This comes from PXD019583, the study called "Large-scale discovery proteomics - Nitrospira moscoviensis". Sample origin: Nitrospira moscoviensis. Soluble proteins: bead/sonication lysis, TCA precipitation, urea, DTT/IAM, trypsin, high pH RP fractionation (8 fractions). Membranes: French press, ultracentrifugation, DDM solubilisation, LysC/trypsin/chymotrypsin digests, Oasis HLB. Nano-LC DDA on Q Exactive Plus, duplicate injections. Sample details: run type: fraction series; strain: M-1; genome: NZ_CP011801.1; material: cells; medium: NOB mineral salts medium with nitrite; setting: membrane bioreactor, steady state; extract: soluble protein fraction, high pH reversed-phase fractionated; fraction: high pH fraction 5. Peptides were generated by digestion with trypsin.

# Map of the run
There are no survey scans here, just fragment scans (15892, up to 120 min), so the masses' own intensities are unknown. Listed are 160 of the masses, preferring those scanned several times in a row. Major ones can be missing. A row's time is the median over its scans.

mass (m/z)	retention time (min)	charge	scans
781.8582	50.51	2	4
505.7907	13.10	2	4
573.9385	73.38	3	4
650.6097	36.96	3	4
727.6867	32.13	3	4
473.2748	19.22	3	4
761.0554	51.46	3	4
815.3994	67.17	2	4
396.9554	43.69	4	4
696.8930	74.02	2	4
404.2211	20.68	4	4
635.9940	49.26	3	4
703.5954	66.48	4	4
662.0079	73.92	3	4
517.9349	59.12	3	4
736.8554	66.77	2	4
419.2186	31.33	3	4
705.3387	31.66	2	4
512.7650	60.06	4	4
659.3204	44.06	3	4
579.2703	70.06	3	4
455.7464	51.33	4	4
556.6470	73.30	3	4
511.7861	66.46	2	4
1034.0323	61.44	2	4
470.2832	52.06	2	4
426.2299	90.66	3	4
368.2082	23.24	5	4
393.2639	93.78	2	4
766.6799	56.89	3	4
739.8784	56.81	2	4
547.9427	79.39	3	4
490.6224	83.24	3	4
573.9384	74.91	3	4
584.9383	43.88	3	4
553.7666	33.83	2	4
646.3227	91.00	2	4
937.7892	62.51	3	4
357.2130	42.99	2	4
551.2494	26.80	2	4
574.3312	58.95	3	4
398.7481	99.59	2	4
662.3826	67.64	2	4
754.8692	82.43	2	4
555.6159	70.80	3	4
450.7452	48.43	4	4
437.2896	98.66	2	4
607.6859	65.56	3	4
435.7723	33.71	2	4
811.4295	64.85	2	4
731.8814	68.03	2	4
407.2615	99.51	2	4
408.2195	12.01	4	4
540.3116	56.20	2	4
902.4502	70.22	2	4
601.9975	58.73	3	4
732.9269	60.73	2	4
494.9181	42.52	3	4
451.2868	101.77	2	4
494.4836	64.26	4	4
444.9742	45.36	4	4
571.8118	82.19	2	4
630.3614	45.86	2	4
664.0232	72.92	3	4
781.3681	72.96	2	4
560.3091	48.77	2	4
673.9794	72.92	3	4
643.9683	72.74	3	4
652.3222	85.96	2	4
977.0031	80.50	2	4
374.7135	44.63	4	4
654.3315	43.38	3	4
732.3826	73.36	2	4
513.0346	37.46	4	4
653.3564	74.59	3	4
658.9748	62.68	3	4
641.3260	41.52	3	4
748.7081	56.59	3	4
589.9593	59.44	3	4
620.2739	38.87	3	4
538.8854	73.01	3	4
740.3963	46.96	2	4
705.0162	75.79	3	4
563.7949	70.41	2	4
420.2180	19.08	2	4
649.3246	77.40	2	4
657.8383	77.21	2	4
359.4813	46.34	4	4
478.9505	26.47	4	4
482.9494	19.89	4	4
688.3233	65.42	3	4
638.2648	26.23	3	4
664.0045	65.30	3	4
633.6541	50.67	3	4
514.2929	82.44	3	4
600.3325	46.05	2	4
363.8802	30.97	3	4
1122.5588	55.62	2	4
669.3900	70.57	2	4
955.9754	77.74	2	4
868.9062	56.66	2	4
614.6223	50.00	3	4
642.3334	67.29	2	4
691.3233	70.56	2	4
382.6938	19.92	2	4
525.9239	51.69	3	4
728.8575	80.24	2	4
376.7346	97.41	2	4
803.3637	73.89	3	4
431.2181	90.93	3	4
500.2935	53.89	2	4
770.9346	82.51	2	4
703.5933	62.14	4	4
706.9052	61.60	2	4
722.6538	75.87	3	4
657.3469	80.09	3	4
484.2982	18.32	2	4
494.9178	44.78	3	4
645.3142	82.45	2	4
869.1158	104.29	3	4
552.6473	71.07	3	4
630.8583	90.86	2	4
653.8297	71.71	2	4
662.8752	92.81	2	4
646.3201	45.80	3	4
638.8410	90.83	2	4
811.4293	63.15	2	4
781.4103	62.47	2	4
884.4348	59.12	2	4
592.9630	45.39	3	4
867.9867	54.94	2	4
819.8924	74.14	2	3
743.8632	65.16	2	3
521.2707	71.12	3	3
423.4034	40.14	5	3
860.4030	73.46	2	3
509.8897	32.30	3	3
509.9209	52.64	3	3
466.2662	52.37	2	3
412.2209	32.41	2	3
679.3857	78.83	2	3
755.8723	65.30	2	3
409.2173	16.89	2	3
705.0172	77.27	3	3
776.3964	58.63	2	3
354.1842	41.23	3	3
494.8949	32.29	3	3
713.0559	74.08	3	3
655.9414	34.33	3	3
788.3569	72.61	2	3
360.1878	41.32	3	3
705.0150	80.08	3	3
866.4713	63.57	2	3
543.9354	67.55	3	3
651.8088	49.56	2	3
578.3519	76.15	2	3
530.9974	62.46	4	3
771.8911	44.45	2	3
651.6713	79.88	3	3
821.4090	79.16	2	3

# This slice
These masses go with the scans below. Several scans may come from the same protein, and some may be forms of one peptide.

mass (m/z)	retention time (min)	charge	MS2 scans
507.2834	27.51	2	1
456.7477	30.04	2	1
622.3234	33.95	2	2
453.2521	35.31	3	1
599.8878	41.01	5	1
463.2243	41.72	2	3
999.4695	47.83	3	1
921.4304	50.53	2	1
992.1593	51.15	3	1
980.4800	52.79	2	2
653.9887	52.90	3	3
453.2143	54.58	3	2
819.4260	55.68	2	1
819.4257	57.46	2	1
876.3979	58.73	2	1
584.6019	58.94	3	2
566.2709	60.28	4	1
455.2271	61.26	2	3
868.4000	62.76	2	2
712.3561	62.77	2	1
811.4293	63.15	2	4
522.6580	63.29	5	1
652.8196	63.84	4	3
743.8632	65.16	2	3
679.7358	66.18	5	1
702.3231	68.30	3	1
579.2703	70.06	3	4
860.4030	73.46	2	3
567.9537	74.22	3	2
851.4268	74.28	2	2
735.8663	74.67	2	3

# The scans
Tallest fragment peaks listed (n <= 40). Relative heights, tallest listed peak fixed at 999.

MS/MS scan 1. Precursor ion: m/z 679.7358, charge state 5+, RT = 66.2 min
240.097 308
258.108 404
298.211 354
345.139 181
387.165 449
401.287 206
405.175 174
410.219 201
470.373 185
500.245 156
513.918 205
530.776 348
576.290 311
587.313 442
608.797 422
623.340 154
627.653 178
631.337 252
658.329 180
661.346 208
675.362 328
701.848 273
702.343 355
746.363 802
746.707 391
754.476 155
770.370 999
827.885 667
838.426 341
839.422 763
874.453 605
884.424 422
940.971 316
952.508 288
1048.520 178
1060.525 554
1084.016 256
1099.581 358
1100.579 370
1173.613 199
Possible identities:
- TGADLSNKNAWAADVIIDHSVPGNENRPNYR [90%]
Protein: Plastocyanin-like domain-containing protein (NITMOv2_3660, A0A0K2GHG0)
Interpreted peaks:
mz,ion
410.219,y6++
608.797,y10++
658.329,y11++
701.848,y12++
770.370,y13++
513.918,y13+++
827.885,y14++
884.424,y15++
940.971,y16++
627.653,y16+++
746.363,y20+++
345.139,b4+
Probably mixed in: EQFLYVIC(cam)QR (2+), giving b2+ 258.108, b3+ 405.175, y4+ 576.290, y5+ 675.362, y6+ 838.426

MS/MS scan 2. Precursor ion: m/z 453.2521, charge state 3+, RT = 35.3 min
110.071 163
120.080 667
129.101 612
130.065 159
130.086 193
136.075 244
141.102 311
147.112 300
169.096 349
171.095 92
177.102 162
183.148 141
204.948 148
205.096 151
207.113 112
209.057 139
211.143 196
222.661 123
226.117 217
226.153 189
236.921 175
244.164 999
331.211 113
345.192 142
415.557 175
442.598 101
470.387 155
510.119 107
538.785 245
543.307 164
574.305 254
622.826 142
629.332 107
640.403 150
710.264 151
Possible identities:
- LPAGFSNKGEIPK [99%]
Protein: Plastocyanin-like domain-containing protein (NITMOv2_3660, A0A0K2GHG0)
Interpreted peaks:
mz,ion
147.112,y1+
244.164,y2+
543.307,y5+
538.785,y10++
574.305,y11++
622.826,y12++
415.557,y12+++
211.143,b2+
129.101,y1-H2O+
130.086,y1-NH3+
226.153,y2-H2O+
183.148,a2+
141.102,int PA-CO
169.096,int PA
177.102,int GF-CO
205.096,int GF
226.117,int PAG
120.080,immonium F

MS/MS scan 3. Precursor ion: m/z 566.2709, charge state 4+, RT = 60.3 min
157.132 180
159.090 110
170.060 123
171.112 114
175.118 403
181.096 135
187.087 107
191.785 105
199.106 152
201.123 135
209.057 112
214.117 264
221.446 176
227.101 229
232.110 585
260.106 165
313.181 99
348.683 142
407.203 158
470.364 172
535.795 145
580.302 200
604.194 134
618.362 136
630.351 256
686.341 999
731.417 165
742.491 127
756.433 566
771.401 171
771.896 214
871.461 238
Possible identities:
- GWKQWMDDGSPELTPETKR as its M+1 isotope [90%]
Protein: Putative Nitrite oxidoreductase, alpha subunit (NITMOv2_4538, A0A0K2GJY5)
Interpreted peaks:
mz,ion
175.118,y1+
630.351,y5+
731.417,y6+
535.795,y9++
686.341,b5+
159.090,immonium W

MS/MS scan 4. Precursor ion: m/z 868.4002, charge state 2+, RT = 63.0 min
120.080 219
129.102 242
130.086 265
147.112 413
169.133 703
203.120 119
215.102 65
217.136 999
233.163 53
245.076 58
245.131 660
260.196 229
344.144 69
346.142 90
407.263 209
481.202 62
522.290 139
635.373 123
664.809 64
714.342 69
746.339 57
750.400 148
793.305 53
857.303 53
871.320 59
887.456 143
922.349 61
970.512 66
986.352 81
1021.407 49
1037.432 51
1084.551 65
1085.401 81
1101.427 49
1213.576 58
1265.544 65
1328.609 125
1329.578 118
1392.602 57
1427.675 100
Possible identities:
- IMVDENM(ox)HDIDFLK [99%]
Protein: Putative Nitrite oxidoreductase, alpha subunit (NITMOv2_4538, A0A0K2GJY5)
Interpreted peaks:
mz,ion
147.112,y1+
260.196,y2+
407.263,y3+
522.290,y4+
635.373,y5+
750.400,y6+
887.456,y7+
1392.602,y11+
746.339,y12++
245.131,b2+
1101.427,b9+
129.102,y1-H2O+
130.086,y1-NH3+
1213.576,y10-CH4SO+
1328.609,y11-CH4SO+
1427.675,y12-CH4SO+
714.342,y12-CH4SO++
1037.432,b9-CH4SO+
1265.544,b11-CH4SO+
217.136,a2+
215.102,int VD
245.076,int DE
344.144,int VDE
346.142,int MVD
481.202,int HDID
120.080,immonium F

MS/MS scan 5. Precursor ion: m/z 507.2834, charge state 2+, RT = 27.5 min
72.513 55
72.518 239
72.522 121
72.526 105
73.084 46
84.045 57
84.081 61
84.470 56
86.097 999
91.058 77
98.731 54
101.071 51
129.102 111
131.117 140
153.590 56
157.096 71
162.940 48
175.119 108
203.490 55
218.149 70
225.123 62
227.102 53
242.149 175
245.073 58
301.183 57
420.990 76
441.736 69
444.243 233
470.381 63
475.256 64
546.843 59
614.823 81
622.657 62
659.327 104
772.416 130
Possible identities:
- IQITNPEAK [99%]
Protein: Plastocyanin-like domain-containing protein (NITMOv2_3660, A0A0K2GHG0)
Interpreted peaks:
mz,ion
218.149,y2+
444.243,y4+
659.327,y6+
772.416,y7+
242.149,b2+
129.102,y1-H2O+
441.736,y8-H2O++
225.123,b2-NH3+
227.102,int PE
84.045,immonium E-H2O
84.081,immonium K-NH3
86.097,immonium L/I
101.071,immonium Q

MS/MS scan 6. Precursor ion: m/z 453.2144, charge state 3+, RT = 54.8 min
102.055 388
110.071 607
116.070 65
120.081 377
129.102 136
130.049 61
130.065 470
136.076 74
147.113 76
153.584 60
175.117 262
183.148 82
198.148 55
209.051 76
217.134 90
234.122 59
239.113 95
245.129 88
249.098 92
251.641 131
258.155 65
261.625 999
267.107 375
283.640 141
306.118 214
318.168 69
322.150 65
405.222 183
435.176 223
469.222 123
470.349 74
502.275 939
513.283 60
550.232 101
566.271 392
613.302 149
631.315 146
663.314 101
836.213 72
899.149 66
Possible identities:
- HEWPIEPFM(ox)R [99%]
Protein: Plastocyanin-like domain-containing protein (NITMOv2_3660, A0A0K2GHG0)
Interpreted peaks:
mz,ion
175.117,y1+
322.150,y2+
469.222,y3+
566.271,y4+
283.640,y4++
267.107,b2+
550.232,b4+
663.314,b5+
258.155,y2-CH4SO+
405.222,y3-CH4SO+
502.275,y4-CH4SO+
251.641,y4-CH4SO++
631.315,y5-CH4SO+
249.098,b2-H2O+
435.176,b3-H2O+
239.113,a2+
102.055,immonium E
110.071,immonium H
120.081,immonium F

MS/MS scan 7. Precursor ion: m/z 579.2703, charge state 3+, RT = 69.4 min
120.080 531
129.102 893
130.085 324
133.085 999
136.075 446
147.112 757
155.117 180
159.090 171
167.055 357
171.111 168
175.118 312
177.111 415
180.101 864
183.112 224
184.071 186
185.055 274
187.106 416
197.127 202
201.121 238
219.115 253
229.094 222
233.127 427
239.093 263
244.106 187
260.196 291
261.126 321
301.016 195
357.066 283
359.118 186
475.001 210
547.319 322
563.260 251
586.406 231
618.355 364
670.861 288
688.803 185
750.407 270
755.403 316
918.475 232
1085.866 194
Same neutral mass as scan 4, at another charge, but 6 min later. A modification may sit on another residue here, which would move the fragments between the two sites. The peaks in common include that scan's y1+, y2+ and y6+.
Possible identities:
- IM(ox)VDENMHDIDFLK [90%]
Protein: Putative Nitrite oxidoreductase, alpha subunit (NITMOv2_4538, A0A0K2GJY5)
Interpreted peaks:
mz,ion
147.112,y1+
260.196,y2+
750.407,y6+
688.803,y11++
261.126,b2+
129.102,y1-H2O+
130.085,y1-NH3+
618.355,y5-NH3+
197.127,b2-CH4SO+
233.127,a2+
359.118,int DEN
120.080,immonium F

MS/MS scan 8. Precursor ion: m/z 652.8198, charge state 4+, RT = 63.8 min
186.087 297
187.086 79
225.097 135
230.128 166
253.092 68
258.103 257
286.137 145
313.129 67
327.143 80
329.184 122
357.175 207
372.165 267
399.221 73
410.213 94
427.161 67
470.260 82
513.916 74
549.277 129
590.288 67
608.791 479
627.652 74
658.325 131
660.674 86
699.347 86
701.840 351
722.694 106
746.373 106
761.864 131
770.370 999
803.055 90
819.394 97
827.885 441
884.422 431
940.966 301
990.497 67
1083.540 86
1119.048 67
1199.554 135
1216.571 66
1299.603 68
Against scan 1, the neutral mass is about 786.39 Da lighter. Shared peaks include scan 1's y12++, y13++, y13+++, y14++, y15++, y16++, y16+++ and y20+++.
Possible identities:
- NAWAADVIIDHSVPGNENRPNYR [99%]
Protein: Plastocyanin-like domain-containing protein (NITMOv2_3660, A0A0K2GHG0)
Interpreted peaks:
mz,ion
549.277,y4+
410.213,y6++
1216.571,y10+
608.791,y10++
658.325,y11++
701.840,y12++
770.370,y13++
513.916,y13+++
827.885,y14++
884.422,y15++
940.966,y16++
627.652,y16+++
990.497,y17++
660.674,y17+++
1083.540,y19++
722.694,y19+++
1119.048,y20++
746.373,y20+++
186.087,b2+
372.165,b3+
1199.554,y10-NH3+
761.864,y13-NH3++
225.097,int HS
253.092,int DH
286.137,int ADV
357.175,int AADV
399.221,int ADVI

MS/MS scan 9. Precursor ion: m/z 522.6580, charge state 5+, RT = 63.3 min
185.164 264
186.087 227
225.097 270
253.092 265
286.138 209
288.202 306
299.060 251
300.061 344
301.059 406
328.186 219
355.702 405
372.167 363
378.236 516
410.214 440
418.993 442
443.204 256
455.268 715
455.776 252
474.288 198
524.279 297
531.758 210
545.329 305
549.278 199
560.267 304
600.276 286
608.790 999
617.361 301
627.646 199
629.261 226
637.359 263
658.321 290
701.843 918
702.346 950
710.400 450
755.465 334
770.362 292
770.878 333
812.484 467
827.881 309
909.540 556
Possible identities:
- NAWAADVIIDHSVPGNENRPNYR as its M+1 isotope [99%]
Protein: Plastocyanin-like domain-containing protein (NITMOv2_3660, A0A0K2GHG0)
Interpreted peaks:
mz,ion
549.278,y4+
410.214,y6++
531.758,y8++
560.267,y9++
608.790,y10++
658.321,y11++
701.843,y12++
770.362,y13++
827.881,y14++
627.646,y16+++
186.087,b2+
372.167,b3+
443.204,b4+
629.261,b6+
600.276,y10-NH3++
286.138,int ADV
328.186,int DVI
702.346,y12++ isotope

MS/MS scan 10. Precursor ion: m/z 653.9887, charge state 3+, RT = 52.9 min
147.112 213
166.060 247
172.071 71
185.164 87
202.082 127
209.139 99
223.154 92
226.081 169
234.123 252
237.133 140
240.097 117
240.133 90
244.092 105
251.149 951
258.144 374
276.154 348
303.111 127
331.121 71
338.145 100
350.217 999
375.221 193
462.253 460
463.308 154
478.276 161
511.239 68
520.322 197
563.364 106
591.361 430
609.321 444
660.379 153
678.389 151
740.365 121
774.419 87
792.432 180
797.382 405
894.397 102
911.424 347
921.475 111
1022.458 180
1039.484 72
Possible identities:
- IHVIGASNEQNGMFSVEK [99%]
Protein: Plastocyanin-like domain-containing protein (NITMOv2_3660, A0A0K2GHG0)
Interpreted peaks:
mz,ion
147.112,y1+
276.154,y2+
375.221,y3+
462.253,y4+
609.321,y5+
740.365,y6+
797.382,y7+
911.424,y8+
1039.484,y9+
251.149,b2+
350.217,b3+
520.322,b5+
591.361,b6+
678.389,b7+
792.432,b8+
921.475,b9+
258.144,y2-H2O+
894.397,y8-NH3+
1022.458,y9-NH3+
511.239,y9-H2O++
660.379,b7-H2O+
774.419,b8-H2O+
223.154,a2+
563.364,a6+
172.071,int NG
202.082,int SN
209.139,int HV-CO
226.081,int NE-H2O
237.133,int HV
244.092,int NE
303.111,int NGM
331.121,int SNE

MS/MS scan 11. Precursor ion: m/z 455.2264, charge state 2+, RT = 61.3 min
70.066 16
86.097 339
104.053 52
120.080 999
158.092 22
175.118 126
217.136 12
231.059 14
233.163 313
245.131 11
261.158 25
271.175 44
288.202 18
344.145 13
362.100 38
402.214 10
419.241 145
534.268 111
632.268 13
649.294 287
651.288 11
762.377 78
Possible identities:
- FLDDMLR [99%]
Protein: Putative Nitrite oxidoreductase, alpha subunit (NITMOv2_4538, A0A0K2GJY5)
Interpreted peaks:
mz,ion
175.118,y1+
288.202,y2+
419.241,y3+
534.268,y4+
649.294,y5+
762.377,y6+
261.158,b2+
158.092,y1-NH3+
271.175,y2-NH3+
402.214,y3-NH3+
632.268,y5-NH3+
233.163,a2+
217.136,int ML-CO
231.059,int DD
245.131,int ML
344.145,int LDD
362.100,int DDM
86.097,immonium L/I
104.053,immonium M
120.080,immonium F

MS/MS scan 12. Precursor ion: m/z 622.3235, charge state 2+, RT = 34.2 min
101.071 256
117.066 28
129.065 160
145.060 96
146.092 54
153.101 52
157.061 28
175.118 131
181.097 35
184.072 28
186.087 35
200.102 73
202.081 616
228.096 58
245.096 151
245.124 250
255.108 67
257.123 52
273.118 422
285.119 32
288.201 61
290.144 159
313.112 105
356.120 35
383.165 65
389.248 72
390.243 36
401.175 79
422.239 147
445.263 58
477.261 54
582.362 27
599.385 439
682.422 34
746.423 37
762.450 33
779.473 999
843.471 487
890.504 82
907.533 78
Possible identities:
- SGGAQPM(ox)PLTLR [99%]
Protein: Plastocyanin-like domain-containing protein (NITMOv2_3660, A0A0K2GHG0)
Interpreted peaks:
mz,ion
175.118,y1+
288.201,y2+
389.248,y3+
599.385,y5+
746.423,y6+
843.471,y7+
422.239,y7++
145.060,b2+
202.081,b3+
273.118,b4+
401.175,b5+
582.362,y5-NH3+
682.422,y6-CH4SO+
779.473,y7-CH4SO+
390.243,y7-CH4SO++
907.533,y8-CH4SO+
477.261,y8-H2O++
184.072,b3-H2O+
255.108,b4-H2O+
383.165,b5-H2O+
117.066,a2+
245.124,a4+
129.065,int GA
186.087,int GGA
200.102,int AQ
245.096,int PM(ox)
257.123,int GAQ
101.071,immonium Q

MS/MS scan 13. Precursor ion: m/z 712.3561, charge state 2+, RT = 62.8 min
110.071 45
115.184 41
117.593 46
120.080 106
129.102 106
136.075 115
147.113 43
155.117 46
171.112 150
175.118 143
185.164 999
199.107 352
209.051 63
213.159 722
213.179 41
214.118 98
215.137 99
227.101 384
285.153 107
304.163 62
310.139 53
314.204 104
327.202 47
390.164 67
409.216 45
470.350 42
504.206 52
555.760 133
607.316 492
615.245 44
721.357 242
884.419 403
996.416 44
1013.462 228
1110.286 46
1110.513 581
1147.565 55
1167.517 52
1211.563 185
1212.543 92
Possible identities:
- VITPEYNPTAYR [90%]
Protein: Putative Nitrite oxidoreductase, alpha subunit (NITMOv2_4538, A0A0K2GJY5)
Interpreted peaks:
mz,ion
175.118,y1+
409.216,y3+
607.316,y5+
721.357,y6+
884.419,y7+
1013.462,y8+
1110.513,y9+
555.760,y9++
1211.563,y10+
213.159,b2+
314.204,b3+
185.164,a2+
171.112,int TP-CO
199.107,int TP
215.137,int IT
227.101,int PE
390.164,int PEY
504.206,int PEYN
136.075,immonium Y

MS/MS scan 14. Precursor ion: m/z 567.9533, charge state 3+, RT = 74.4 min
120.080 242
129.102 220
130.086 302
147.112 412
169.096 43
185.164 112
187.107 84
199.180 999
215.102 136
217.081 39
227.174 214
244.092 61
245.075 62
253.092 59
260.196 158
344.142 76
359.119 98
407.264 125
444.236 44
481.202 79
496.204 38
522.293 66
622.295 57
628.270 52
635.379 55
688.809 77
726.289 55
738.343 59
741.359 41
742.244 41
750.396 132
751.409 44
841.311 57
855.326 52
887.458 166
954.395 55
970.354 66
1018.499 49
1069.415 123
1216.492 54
Possible identities:
- IIVDENMHDIDFLK [99%]
Protein: a variant or close relative of Putative Nitrite oxidoreductase, alpha subunit (NITMOv2_4538, A0A0K2GJY5)
Interpreted peaks:
mz,ion
147.112,y1+
260.196,y2+
407.264,y3+
522.293,y4+
635.379,y5+
750.396,y6+
887.458,y7+
444.236,y7++
1018.499,y8+
688.809,y11++
738.343,y12++
227.174,b2+
129.102,y1-H2O+
130.086,y1-NH3+
622.295,y10-H2O++
199.180,a2+
187.107,int VD-CO
215.102,int VD
217.081,int DE-CO
244.092,int EN
245.075,int DE
253.092,int HD
344.142,int VDE
359.119,int DEN
481.202,int HDID
120.080,immonium F

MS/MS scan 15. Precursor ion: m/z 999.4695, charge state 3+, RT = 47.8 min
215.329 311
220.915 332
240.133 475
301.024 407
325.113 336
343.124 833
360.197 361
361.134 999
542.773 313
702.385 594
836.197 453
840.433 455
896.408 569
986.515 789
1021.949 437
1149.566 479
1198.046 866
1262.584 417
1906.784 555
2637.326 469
Possible identities:
- DSGTIKPAAIHN(deam)GEGTC(cam)HYFHQTINAR [70%]
Protein: a variant or close relative of Putative Nitrite oxidoreductase, alpha subunit (NITMOv2_4538, A0A0K2GJY5), if the peptide is right
Interpreted peaks:
mz,ion
360.197,y3+
702.385,y6+
986.515,y8+
1149.566,y9+
1021.949,y17++
1198.046,y21++
361.134,b4+
1262.584,b23++
343.124,b4-H2O+
240.133,int PAA

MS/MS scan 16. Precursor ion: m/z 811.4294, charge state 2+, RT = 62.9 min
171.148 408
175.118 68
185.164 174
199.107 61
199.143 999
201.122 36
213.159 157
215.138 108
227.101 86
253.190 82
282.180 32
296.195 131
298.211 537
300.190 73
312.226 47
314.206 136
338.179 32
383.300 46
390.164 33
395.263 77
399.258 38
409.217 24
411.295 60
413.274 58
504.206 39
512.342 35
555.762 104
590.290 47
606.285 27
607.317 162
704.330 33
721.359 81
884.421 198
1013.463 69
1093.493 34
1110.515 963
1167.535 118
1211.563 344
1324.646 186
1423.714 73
Relative to scan 13, the neutral mass is about 198.15 Da heavier. The peaks in common include scan 13's y3+, y5+, y6+, y7+, y8+, y9+, y9++ and y10+. Moved by the same mass: scan 13's b2+ to 411.295 (b4+ here), b3+ to 512.342 (b5+ here).
Possible identities:
- VVVITPEYNPTAYR [99%]
Protein: Putative Nitrite oxidoreductase, alpha subunit (NITMOv2_4538, A0A0K2GJY5)
Interpreted peaks:
mz,ion
175.118,y1+
338.179,y2+
409.217,y3+
607.317,y5+
721.359,y6+
884.421,y7+
1013.463,y8+
1110.515,y9+
555.762,y9++
1211.563,y10+
606.285,y10++
1324.646,y11+
1423.714,y12+
199.143,b2+
298.211,b3+
411.295,b4+
512.342,b5+
590.290,y5-NH3+
704.330,y6-NH3+
1093.493,y9-NH3+
171.148,a2+
383.300,a4+
185.164,int VI-CO
199.107,int TP
213.159,int VI
215.138,int IT
227.101,int PE
296.195,int VIT-H2O
312.226,int VVI
314.206,int VIT
390.164,int PEY
413.274,int VVIT
504.206,int PEYN

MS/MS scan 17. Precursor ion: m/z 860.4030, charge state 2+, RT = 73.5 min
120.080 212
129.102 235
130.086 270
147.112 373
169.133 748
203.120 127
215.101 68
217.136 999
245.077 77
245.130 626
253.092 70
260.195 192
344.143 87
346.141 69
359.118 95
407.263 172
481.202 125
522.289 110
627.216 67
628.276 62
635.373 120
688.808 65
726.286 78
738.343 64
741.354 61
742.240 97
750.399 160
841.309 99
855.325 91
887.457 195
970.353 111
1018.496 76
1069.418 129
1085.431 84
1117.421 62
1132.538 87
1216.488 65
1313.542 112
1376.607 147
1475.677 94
Compared with scan 4, the neutral mass is about 15.99 Da lighter. The peaks in common include scan 4's b2+, y1+, y2+, y3+, y4+, y5+, y6+ and y7+. Moved by the same mass, divided by the ion's charge: scan 4's b9+ to 1085.431, y11+ to 1376.607, y12++ to 738.343.
Possible identities:
- IMVDENMHDIDFLK [99%]
Protein: Putative Nitrite oxidoreductase, alpha subunit (NITMOv2_4538, A0A0K2GJY5)
Interpreted peaks:
mz,ion
147.112,y1+
260.195,y2+
407.263,y3+
522.289,y4+
635.373,y5+
750.399,y6+
887.457,y7+
1018.496,y8+
1132.538,y9+
1376.607,y11+
688.808,y11++
1475.677,y12+
738.343,y12++
245.130,b2+
1085.431,b9+
1313.542,b11+
129.102,y1-H2O+
130.086,y1-NH3+
217.136,a2+
215.101,int VD
245.077,int DE
253.092,int HD
344.143,int VDE
346.141,int MVD
359.118,int DEN
481.202,int HDID
120.080,immonium F

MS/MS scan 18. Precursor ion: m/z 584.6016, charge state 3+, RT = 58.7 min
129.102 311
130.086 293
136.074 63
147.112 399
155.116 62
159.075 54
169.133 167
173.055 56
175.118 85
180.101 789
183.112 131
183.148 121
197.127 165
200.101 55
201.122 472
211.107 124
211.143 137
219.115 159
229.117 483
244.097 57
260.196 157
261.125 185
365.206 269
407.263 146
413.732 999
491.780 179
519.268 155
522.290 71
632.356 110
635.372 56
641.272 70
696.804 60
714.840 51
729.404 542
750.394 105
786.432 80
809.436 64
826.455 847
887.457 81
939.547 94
Against scan 7, the neutral mass is about 15.99 Da heavier. Shared peaks include that scan's b2+, y1+, y2+ and y6+. Shifted by that mass, divided by the ion's charge: scan 7's y11++ to 696.804.
Possible identities:
- IM(ox)VDENM(ox)HDIDFLK [99%]
Protein: Putative Nitrite oxidoreductase, alpha subunit (NITMOv2_4538, A0A0K2GJY5)
Interpreted peaks:
mz,ion
147.112,y1+
260.196,y2+
407.263,y3+
522.290,y4+
635.372,y5+
750.394,y6+
887.457,y7+
696.804,y11++
261.125,b2+
129.102,y1-H2O+
130.086,y1-NH3+
197.127,b2-CH4SO+

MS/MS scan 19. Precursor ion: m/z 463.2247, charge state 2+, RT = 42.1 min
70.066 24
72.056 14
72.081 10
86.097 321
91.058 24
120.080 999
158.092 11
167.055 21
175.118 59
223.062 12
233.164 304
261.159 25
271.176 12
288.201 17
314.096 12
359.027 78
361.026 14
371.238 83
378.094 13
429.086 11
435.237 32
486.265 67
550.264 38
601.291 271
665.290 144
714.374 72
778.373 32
Compared with scan 11, the neutral mass is about 16.00 Da heavier. The peaks in common include scan 11's b2+, y1+ and y2+. Shifted by that mass: that scan's y3+ to 435.237, y4+ to 550.264, y5+ to 665.290, y6+ to 778.373.
Possible identities:
- FLDDM(ox)LR [99%]
Protein: Putative Nitrite oxidoreductase, alpha subunit (NITMOv2_4538, A0A0K2GJY5)
Interpreted peaks:
mz,ion
175.118,y1+
288.201,y2+
435.237,y3+
550.264,y4+
665.290,y5+
778.373,y6+
261.159,b2+
158.092,y1-NH3+
271.176,y2-NH3+
371.238,y3-CH4SO+
486.265,y4-CH4SO+
601.291,y5-CH4SO+
714.374,y6-CH4SO+
233.164,a2+
378.094,int DDM(ox)
86.097,immonium L/I
120.080,immonium F

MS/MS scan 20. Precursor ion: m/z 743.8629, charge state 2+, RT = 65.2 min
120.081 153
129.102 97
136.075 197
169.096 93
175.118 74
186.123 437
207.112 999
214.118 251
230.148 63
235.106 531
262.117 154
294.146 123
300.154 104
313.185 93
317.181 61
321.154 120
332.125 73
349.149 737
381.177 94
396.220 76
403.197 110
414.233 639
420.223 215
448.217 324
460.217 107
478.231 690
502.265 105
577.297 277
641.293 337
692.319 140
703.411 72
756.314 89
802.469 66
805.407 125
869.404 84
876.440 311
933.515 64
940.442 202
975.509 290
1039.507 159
Possible identities:
- SFNVVALDYPSM(ox)K [99%]
Protein: Plastocyanin-like domain-containing protein (NITMOv2_3660, A0A0K2GHG0)
Interpreted peaks:
mz,ion
294.146,y2+
381.177,y3+
478.231,y4+
641.293,y5+
756.314,y6+
869.404,y7+
940.442,y8+
1039.507,y9+
235.106,b2+
349.149,b3+
448.217,b4+
129.102,y1-H2O+
230.148,y2-CH4SO+
317.181,y3-CH4SO+
414.233,y4-CH4SO+
460.217,y4-H2O+
577.297,y5-CH4SO+
692.319,y6-CH4SO+
805.407,y7-CH4SO+
876.440,y8-CH4SO+
975.509,y9-CH4SO+
332.125,b3-NH3+
207.112,a2+
321.154,a3+
420.223,a4+
186.123,int NV-CO
214.118,int NV
262.117,int FN
300.154,int ALD
313.185,int NVV
120.081,immonium F
136.075,immonium Y

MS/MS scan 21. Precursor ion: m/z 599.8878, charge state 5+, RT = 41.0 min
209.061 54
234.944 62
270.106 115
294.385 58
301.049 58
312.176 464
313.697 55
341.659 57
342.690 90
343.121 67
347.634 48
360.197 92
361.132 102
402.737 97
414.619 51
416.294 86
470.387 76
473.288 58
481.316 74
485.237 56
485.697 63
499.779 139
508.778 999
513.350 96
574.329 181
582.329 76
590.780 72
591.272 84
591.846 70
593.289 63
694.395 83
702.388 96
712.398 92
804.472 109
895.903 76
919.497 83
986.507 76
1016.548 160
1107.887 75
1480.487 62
Possible identities:
- DSGTIKPAAIHNGEGTC(cam)HYFHQTINAR [90%]
Protein: a variant or close relative of Putative Nitrite oxidoreductase, alpha subunit (NITMOv2_4538, A0A0K2GJY5)
Interpreted peaks:
mz,ion
360.197,y3+
473.288,y4+
574.329,y5+
702.388,y6+
986.507,y8+
895.903,y15++
361.132,b4+
342.690,y6-H2O++
343.121,b4-H2O+

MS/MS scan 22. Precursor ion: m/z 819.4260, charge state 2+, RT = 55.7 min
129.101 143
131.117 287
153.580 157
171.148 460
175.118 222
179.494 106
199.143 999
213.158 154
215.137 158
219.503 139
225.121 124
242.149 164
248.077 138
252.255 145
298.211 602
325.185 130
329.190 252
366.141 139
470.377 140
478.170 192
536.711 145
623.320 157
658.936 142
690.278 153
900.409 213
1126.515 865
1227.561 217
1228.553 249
Compared with scan 16, the neutral mass is about 15.99 Da heavier. The peaks in common include scan 16's b2+, b3+ and y1+. Shifted by that mass: scan 16's y5+ to 623.320, y7+ to 900.409, y9+ to 1126.515, y10+ to 1227.561.
Possible identities:
- VVVITPEYNP(ox)TAYR [70%]
Protein: Putative Nitrite oxidoreductase, alpha subunit (NITMOv2_4538, A0A0K2GJY5), if the peptide is right
Interpreted peaks:
mz,ion
175.118,y1+
623.320,y5+
900.409,y7+
1126.515,y9+
1227.561,y10+
199.143,b2+
298.211,b3+
171.148,a2+
213.158,int VI
215.137,int IT

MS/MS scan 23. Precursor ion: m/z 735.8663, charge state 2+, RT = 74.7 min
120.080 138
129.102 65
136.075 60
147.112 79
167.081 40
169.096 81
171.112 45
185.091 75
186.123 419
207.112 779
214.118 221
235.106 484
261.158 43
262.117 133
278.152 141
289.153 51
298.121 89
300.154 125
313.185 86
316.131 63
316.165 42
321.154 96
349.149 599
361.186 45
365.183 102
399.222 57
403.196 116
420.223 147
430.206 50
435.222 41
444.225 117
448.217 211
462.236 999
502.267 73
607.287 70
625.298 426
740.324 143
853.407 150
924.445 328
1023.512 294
Relative to scan 20, the neutral mass is about 15.99 Da lighter. Shared peaks include that scan's b2+, b3+ and b4+. Moved by the same mass: that scan's y2+ to 278.152, y3+ to 365.183, y4+ to 462.236, y5+ to 625.298, y6+ to 740.324.
Possible identities:
- SFNVVALDYPSMK [99%]
Protein: Plastocyanin-like domain-containing protein (NITMOv2_3660, A0A0K2GHG0)
Interpreted peaks:
mz,ion
147.112,y1+
278.152,y2+
365.183,y3+
462.236,y4+
625.298,y5+
740.324,y6+
853.407,y7+
924.445,y8+
1023.512,y9+
235.106,b2+
349.149,b3+
448.217,b4+
129.102,y1-H2O+
444.225,y4-H2O+
607.287,y5-H2O+
430.206,b4-H2O+
207.112,a2+
321.154,a3+
420.223,a4+
167.081,int PS-H2O
171.112,int VA
185.091,int PS
186.123,int NV-CO
214.118,int NV
262.117,int FN
298.121,int PSM-H2O
300.154,int ALD
313.185,int NVV
316.131,int PSM
361.186,int FNV
399.222,int VALD
120.080,immonium F
136.075,immonium Y

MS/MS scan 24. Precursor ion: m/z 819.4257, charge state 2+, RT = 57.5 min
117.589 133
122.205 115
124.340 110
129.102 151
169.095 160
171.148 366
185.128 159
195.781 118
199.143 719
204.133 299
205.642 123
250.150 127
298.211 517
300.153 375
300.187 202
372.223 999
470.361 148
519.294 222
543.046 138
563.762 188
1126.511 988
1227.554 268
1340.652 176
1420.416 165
Possible identities:
- VVVITP(ox)EYNPTAYR [20%]
- VVVITPEYNP(ox)TAYR [15%]
Protein: Putative Nitrite oxidoreductase, alpha subunit (NITMOv2_4538, A0A0K2GJY5), if the peptide is right
Interpreted peaks (first sequence):
mz,ion
1126.511,y9+
563.762,y9++
1227.554,y10+
1340.652,y11+
199.143,b2+
298.211,b3+
171.148,a2+

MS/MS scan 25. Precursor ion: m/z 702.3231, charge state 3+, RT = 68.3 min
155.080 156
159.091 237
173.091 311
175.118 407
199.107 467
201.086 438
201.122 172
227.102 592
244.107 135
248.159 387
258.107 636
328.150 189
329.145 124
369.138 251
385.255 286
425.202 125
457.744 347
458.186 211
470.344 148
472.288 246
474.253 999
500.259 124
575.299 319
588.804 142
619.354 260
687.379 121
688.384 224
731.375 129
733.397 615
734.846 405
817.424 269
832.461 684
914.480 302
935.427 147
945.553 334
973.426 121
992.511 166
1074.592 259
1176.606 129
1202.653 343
Possible identities:
- GWKQWMDDGSPELTPETK [90%]
Protein: Putative Nitrite oxidoreductase, alpha subunit (NITMOv2_4538, A0A0K2GJY5)
Interpreted peaks:
mz,ion
248.159,y2+
474.253,y4+
575.299,y5+
688.384,y6+
817.424,y7+
914.480,y8+
457.744,y8++
244.107,b2+
500.259,b4+
328.150,int TPE
159.091,immonium W
Probably mixed in: AEGAEIVNFSPLR (2+), giving y1+ 175.118, b2+ 201.086, b3+ 258.107, b4+ 329.145, y3+ 385.255, b5+ 458.186, y4+ 472.288, y5+ 619.354, y6+ 733.397, y7+ 832.461, y9+ 1074.592, y11+ 1202.653

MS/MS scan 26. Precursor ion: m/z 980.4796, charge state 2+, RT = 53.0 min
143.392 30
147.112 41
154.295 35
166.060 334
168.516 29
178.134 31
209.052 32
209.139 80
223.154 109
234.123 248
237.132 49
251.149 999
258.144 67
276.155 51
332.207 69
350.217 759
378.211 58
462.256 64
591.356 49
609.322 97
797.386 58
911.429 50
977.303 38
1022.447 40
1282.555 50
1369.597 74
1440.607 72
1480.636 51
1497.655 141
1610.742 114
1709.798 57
Same neutral mass as scan 10, in a different charge state and at about the same time. Shared peaks include that scan's b3+, b6+, y1+, y2+, y4+, y5+, y7+ and y8+.
Possible identities:
- IHVIGASNEQNGMFSVEK [99%]
Protein: Plastocyanin-like domain-containing protein (NITMOv2_3660, A0A0K2GHG0)
Interpreted peaks:
mz,ion
147.112,y1+
276.155,y2+
462.256,y4+
609.322,y5+
797.386,y7+
911.429,y8+
1282.555,y11+
1369.597,y12+
1440.607,y13+
1497.655,y14+
1610.742,y15+
1709.798,y16+
251.149,b2+
350.217,b3+
591.356,b6+
258.144,y2-H2O+
1022.447,y9-NH3+
1480.636,y14-NH3+
332.207,b3-H2O+
223.154,a2+
209.139,int HV-CO
237.132,int HV

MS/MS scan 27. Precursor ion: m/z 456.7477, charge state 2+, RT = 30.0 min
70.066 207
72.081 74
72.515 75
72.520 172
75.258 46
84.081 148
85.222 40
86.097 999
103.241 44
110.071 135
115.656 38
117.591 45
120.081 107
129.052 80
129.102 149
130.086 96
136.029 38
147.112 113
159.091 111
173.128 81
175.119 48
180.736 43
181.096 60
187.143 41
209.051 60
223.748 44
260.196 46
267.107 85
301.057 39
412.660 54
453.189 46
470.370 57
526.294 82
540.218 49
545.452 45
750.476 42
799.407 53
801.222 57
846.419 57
Possible identities:
- LSWHEIK [75%]
Protein: a variant or close relative of Putative Nitrite oxidoreductase, alpha subunit (NITMOv2_4538, A0A0K2GJY5), if the peptide is right
Interpreted peaks:
mz,ion
147.112,y1+
260.196,y2+
526.294,y4+
799.407,y6+
129.102,y1-H2O+
130.086,y1-NH3+
173.128,a2+
267.107,int HE
453.189,int WHE
540.218,int SWHE
84.081,immonium K-NH3
86.097,immonium L/I
110.071,immonium H
159.091,immonium W

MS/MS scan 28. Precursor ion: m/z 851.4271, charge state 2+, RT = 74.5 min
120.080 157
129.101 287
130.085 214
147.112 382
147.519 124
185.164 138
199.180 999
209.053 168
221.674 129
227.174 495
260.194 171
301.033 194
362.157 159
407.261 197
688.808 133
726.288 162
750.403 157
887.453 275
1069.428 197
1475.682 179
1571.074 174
Same neutral mass as scan 14, in a different charge state and at about the same time. Recurring here: scan 14's b2+, y1+, y2+, y3+, y6+, y7+ and y11++.
Possible identities:
- IIVDENMHDIDFLK [99%]
Protein: a variant or close relative of Putative Nitrite oxidoreductase, alpha subunit (NITMOv2_4538, A0A0K2GJY5)
Interpreted peaks:
mz,ion
147.112,y1+
260.194,y2+
407.261,y3+
750.403,y6+
887.453,y7+
688.808,y11++
1475.682,y12+
227.174,b2+
129.101,y1-H2O+
130.085,y1-NH3+
199.180,a2+
120.080,immonium F

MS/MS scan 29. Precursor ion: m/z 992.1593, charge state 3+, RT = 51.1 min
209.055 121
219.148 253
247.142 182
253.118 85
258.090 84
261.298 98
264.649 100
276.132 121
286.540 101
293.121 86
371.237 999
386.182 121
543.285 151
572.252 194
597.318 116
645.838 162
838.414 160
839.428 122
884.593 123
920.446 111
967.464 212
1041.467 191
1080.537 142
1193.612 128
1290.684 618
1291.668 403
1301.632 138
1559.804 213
Possible identities:
- VFQPC(cam)KADKPEDPATPIIESHAGDPVR [90%]
Protein: Plastocyanin-like domain-containing protein (NITMOv2_3660, A0A0K2GHG0)
Interpreted peaks:
mz,ion
371.237,y3+
543.285,y5+
838.414,y8+
967.464,y9+
1080.537,y10+
1193.612,y11+
597.318,y11++
1290.684,y12+
645.838,y12++
1559.804,y15+
247.142,b2+
219.148,a2+
258.090,int PC(cam)
276.132,int FQ
386.182,int PC(cam)K

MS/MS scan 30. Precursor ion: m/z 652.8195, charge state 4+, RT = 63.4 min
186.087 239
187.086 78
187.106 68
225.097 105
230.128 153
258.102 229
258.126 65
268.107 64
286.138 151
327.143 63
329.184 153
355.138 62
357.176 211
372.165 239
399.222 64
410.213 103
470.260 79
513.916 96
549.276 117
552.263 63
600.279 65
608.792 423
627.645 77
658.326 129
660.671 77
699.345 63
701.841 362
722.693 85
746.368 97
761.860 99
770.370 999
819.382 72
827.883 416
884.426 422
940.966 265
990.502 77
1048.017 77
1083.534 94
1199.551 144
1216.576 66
Same precursor as scan 8 and at about the same time. Shared peaks include scan 8's y15++, y16++, y16+++, y17++, y17+++, y19++, y19+++ and y20+++.
Possible identities:
- NAWAADVIIDHSVPGNENRPNYR [99%]
Protein: Plastocyanin-like domain-containing protein (NITMOv2_3660, A0A0K2GHG0)
Interpreted peaks:
mz,ion
549.276,y4+
410.213,y6++
1216.576,y10+
608.792,y10++
658.326,y11++
701.841,y12++
770.370,y13++
513.916,y13+++
827.883,y14++
552.263,y14+++
884.426,y15++
940.966,y16++
627.645,y16+++
990.502,y17++
660.671,y17+++
1048.017,y18++
1083.534,y19++
722.693,y19+++
746.368,y20+++
186.087,b2+
372.165,b3+
1199.551,y10-NH3+
600.279,y10-NH3++
761.860,y13-NH3++
355.138,b3-NH3+
187.106,int SV
225.097,int HS
286.138,int ADV
357.176,int AADV
399.222,int ADVI

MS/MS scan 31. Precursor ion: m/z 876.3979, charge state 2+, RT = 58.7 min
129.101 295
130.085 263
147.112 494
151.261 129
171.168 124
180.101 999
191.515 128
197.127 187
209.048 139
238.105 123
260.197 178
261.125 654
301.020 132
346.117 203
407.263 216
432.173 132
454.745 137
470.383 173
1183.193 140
Same neutral mass as scan 18, in a different charge state and at about the same time. Recurring here: that scan's b2+, y1+, y2+ and y3+.
Possible identities:
- IM(ox)VDENM(ox)HDIDFLK [90%]
Protein: Putative Nitrite oxidoreductase, alpha subunit (NITMOv2_4538, A0A0K2GJY5)
Interpreted peaks:
mz,ion
147.112,y1+
260.197,y2+
407.263,y3+
261.125,b2+
129.101,y1-H2O+
130.085,y1-NH3+
197.127,b2-CH4SO+

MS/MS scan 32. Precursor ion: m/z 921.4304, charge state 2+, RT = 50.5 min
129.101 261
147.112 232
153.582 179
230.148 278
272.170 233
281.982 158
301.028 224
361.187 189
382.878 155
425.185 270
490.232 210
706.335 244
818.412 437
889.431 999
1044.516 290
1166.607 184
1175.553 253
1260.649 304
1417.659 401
Possible identities:
- LREQGYAPEMIEMM(ox)K [65%]
- LREQGYAPEMIEM(ox)MK [25%]
Protein: Putative Nitrite oxidoreductase, alpha subunit (NITMOv2_4538, A0A0K2GJY5)
Interpreted peaks (first sequence):
mz,ion
147.112,y1+
425.185,y3+
818.412,b7+
1044.516,b9+
1175.553,b10+
1417.659,b12+
129.101,y1-H2O+
230.148,y2-CH4SO+
361.187,y3-CH4SO+
490.232,y4-CH4SO+
889.431,p-CH4SO++

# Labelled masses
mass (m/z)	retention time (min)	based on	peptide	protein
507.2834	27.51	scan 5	IQITNPEAK	Plastocyanin-like domain-containing protein (A0A0K2GHG0)
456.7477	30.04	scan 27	LSWHEIK (uncertain)	a variant or close relative of Putative Nitrite oxidoreductase, alpha subunit (A0A0K2GJY5), if the peptide is right
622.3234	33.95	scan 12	SGGAQPM(ox)PLTLR	Plastocyanin-like domain-containing protein (A0A0K2GHG0)
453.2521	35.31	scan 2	LPAGFSNKGEIPK	Plastocyanin-like domain-containing protein (A0A0K2GHG0)
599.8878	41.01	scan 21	DSGTIKPAAIHNGEGTC(cam)HYFHQTINAR	a variant or close relative of Putative Nitrite oxidoreductase, alpha subunit (A0A0K2GJY5)
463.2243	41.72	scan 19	FLDDM(ox)LR	Putative Nitrite oxidoreductase, alpha subunit (A0A0K2GJY5)
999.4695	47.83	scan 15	DSGTIKPAAIHN(deam)GEGTC(cam)HYFHQTINAR (uncertain)	a variant or close relative of Putative Nitrite oxidoreductase, alpha subunit (A0A0K2GJY5), if the peptide is right
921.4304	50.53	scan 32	LREQGYAPEMIEMM(ox)K (site uncertain)	Putative Nitrite oxidoreductase, alpha subunit (A0A0K2GJY5)
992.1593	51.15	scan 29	VFQPC(cam)KADKPEDPATPIIESHAGDPVR	Plastocyanin-like domain-containing protein (A0A0K2GHG0)
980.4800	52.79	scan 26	IHVIGASNEQNGMFSVEK	Plastocyanin-like domain-containing protein (A0A0K2GHG0)
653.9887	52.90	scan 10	IHVIGASNEQNGMFSVEK	Plastocyanin-like domain-containing protein (A0A0K2GHG0)
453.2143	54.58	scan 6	HEWPIEPFM(ox)R	Plastocyanin-like domain-containing protein (A0A0K2GHG0)
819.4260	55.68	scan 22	VVVITPEYNP(ox)TAYR (uncertain)	Putative Nitrite oxidoreductase, alpha subunit (A0A0K2GJY5), if the peptide is right
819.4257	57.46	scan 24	VVVITP(ox)EYNPTAYR (only a guess)	Putative Nitrite oxidoreductase, alpha subunit (A0A0K2GJY5), if the peptide is right
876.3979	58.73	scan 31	IM(ox)VDENM(ox)HDIDFLK	Putative Nitrite oxidoreductase, alpha subunit (A0A0K2GJY5)
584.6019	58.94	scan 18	IM(ox)VDENM(ox)HDIDFLK	Putative Nitrite oxidoreductase, alpha subunit (A0A0K2GJY5)
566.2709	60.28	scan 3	GWKQWMDDGSPELTPETKR as its M+1 isotope	Putative Nitrite oxidoreductase, alpha subunit (A0A0K2GJY5)
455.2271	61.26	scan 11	FLDDMLR	Putative Nitrite oxidoreductase, alpha subunit (A0A0K2GJY5)
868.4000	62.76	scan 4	IMVDENM(ox)HDIDFLK	Putative Nitrite oxidoreductase, alpha subunit (A0A0K2GJY5)
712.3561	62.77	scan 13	VITPEYNPTAYR	Putative Nitrite oxidoreductase, alpha subunit (A0A0K2GJY5)
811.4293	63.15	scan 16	VVVITPEYNPTAYR	Putative Nitrite oxidoreductase, alpha subunit (A0A0K2GJY5)
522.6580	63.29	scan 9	NAWAADVIIDHSVPGNENRPNYR as its M+1 isotope	Plastocyanin-like domain-containing protein (A0A0K2GHG0)
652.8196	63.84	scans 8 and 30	NAWAADVIIDHSVPGNENRPNYR	Plastocyanin-like domain-containing protein (A0A0K2GHG0)
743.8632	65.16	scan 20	SFNVVALDYPSM(ox)K	Plastocyanin-like domain-containing protein (A0A0K2GHG0)
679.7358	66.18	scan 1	TGADLSNKNAWAADVIIDHSVPGNENRPNYR	Plastocyanin-like domain-containing protein (A0A0K2GHG0)
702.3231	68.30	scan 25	GWKQWMDDGSPELTPETK	Putative Nitrite oxidoreductase, alpha subunit (A0A0K2GJY5)
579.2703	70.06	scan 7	IM(ox)VDENMHDIDFLK	Putative Nitrite oxidoreductase, alpha subunit (A0A0K2GJY5)
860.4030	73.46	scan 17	IMVDENMHDIDFLK	Putative Nitrite oxidoreductase, alpha subunit (A0A0K2GJY5)
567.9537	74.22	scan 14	IIVDENMHDIDFLK	a variant or close relative of Putative Nitrite oxidoreductase, alpha subunit (A0A0K2GJY5)
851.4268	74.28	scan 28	IIVDENMHDIDFLK	a variant or close relative of Putative Nitrite oxidoreductase, alpha subunit (A0A0K2GJY5)
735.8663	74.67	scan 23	SFNVVALDYPSMK	Plastocyanin-like domain-containing protein (A0A0K2GHG0)

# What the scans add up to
- Scans 1, 2, 5, 6, 8, 9, 10, 12, 20, 23, 26, 29 and 30: 9 peptides of Plastocyanin-like domain-containing protein (NITMOv2_3660, A0A0K2GHG0). These scans cover residues 1204-1216, 1229-1241, 1258-1266, 1278-1289, 1392-1422 and 1472-1526 of its 1614 residues.
- Scans 3, 4, 7, 11, 13, 14, 16, 17, 18, 19, 21, 25, 28, 31 and 32: 9 peptides of Putative Nitrite oxidoreductase, alpha subunit (NITMOv2_4538, A0A0K2GJY5) or of its close relatives. Scans 15, 22, 24 and 27 may belong here too.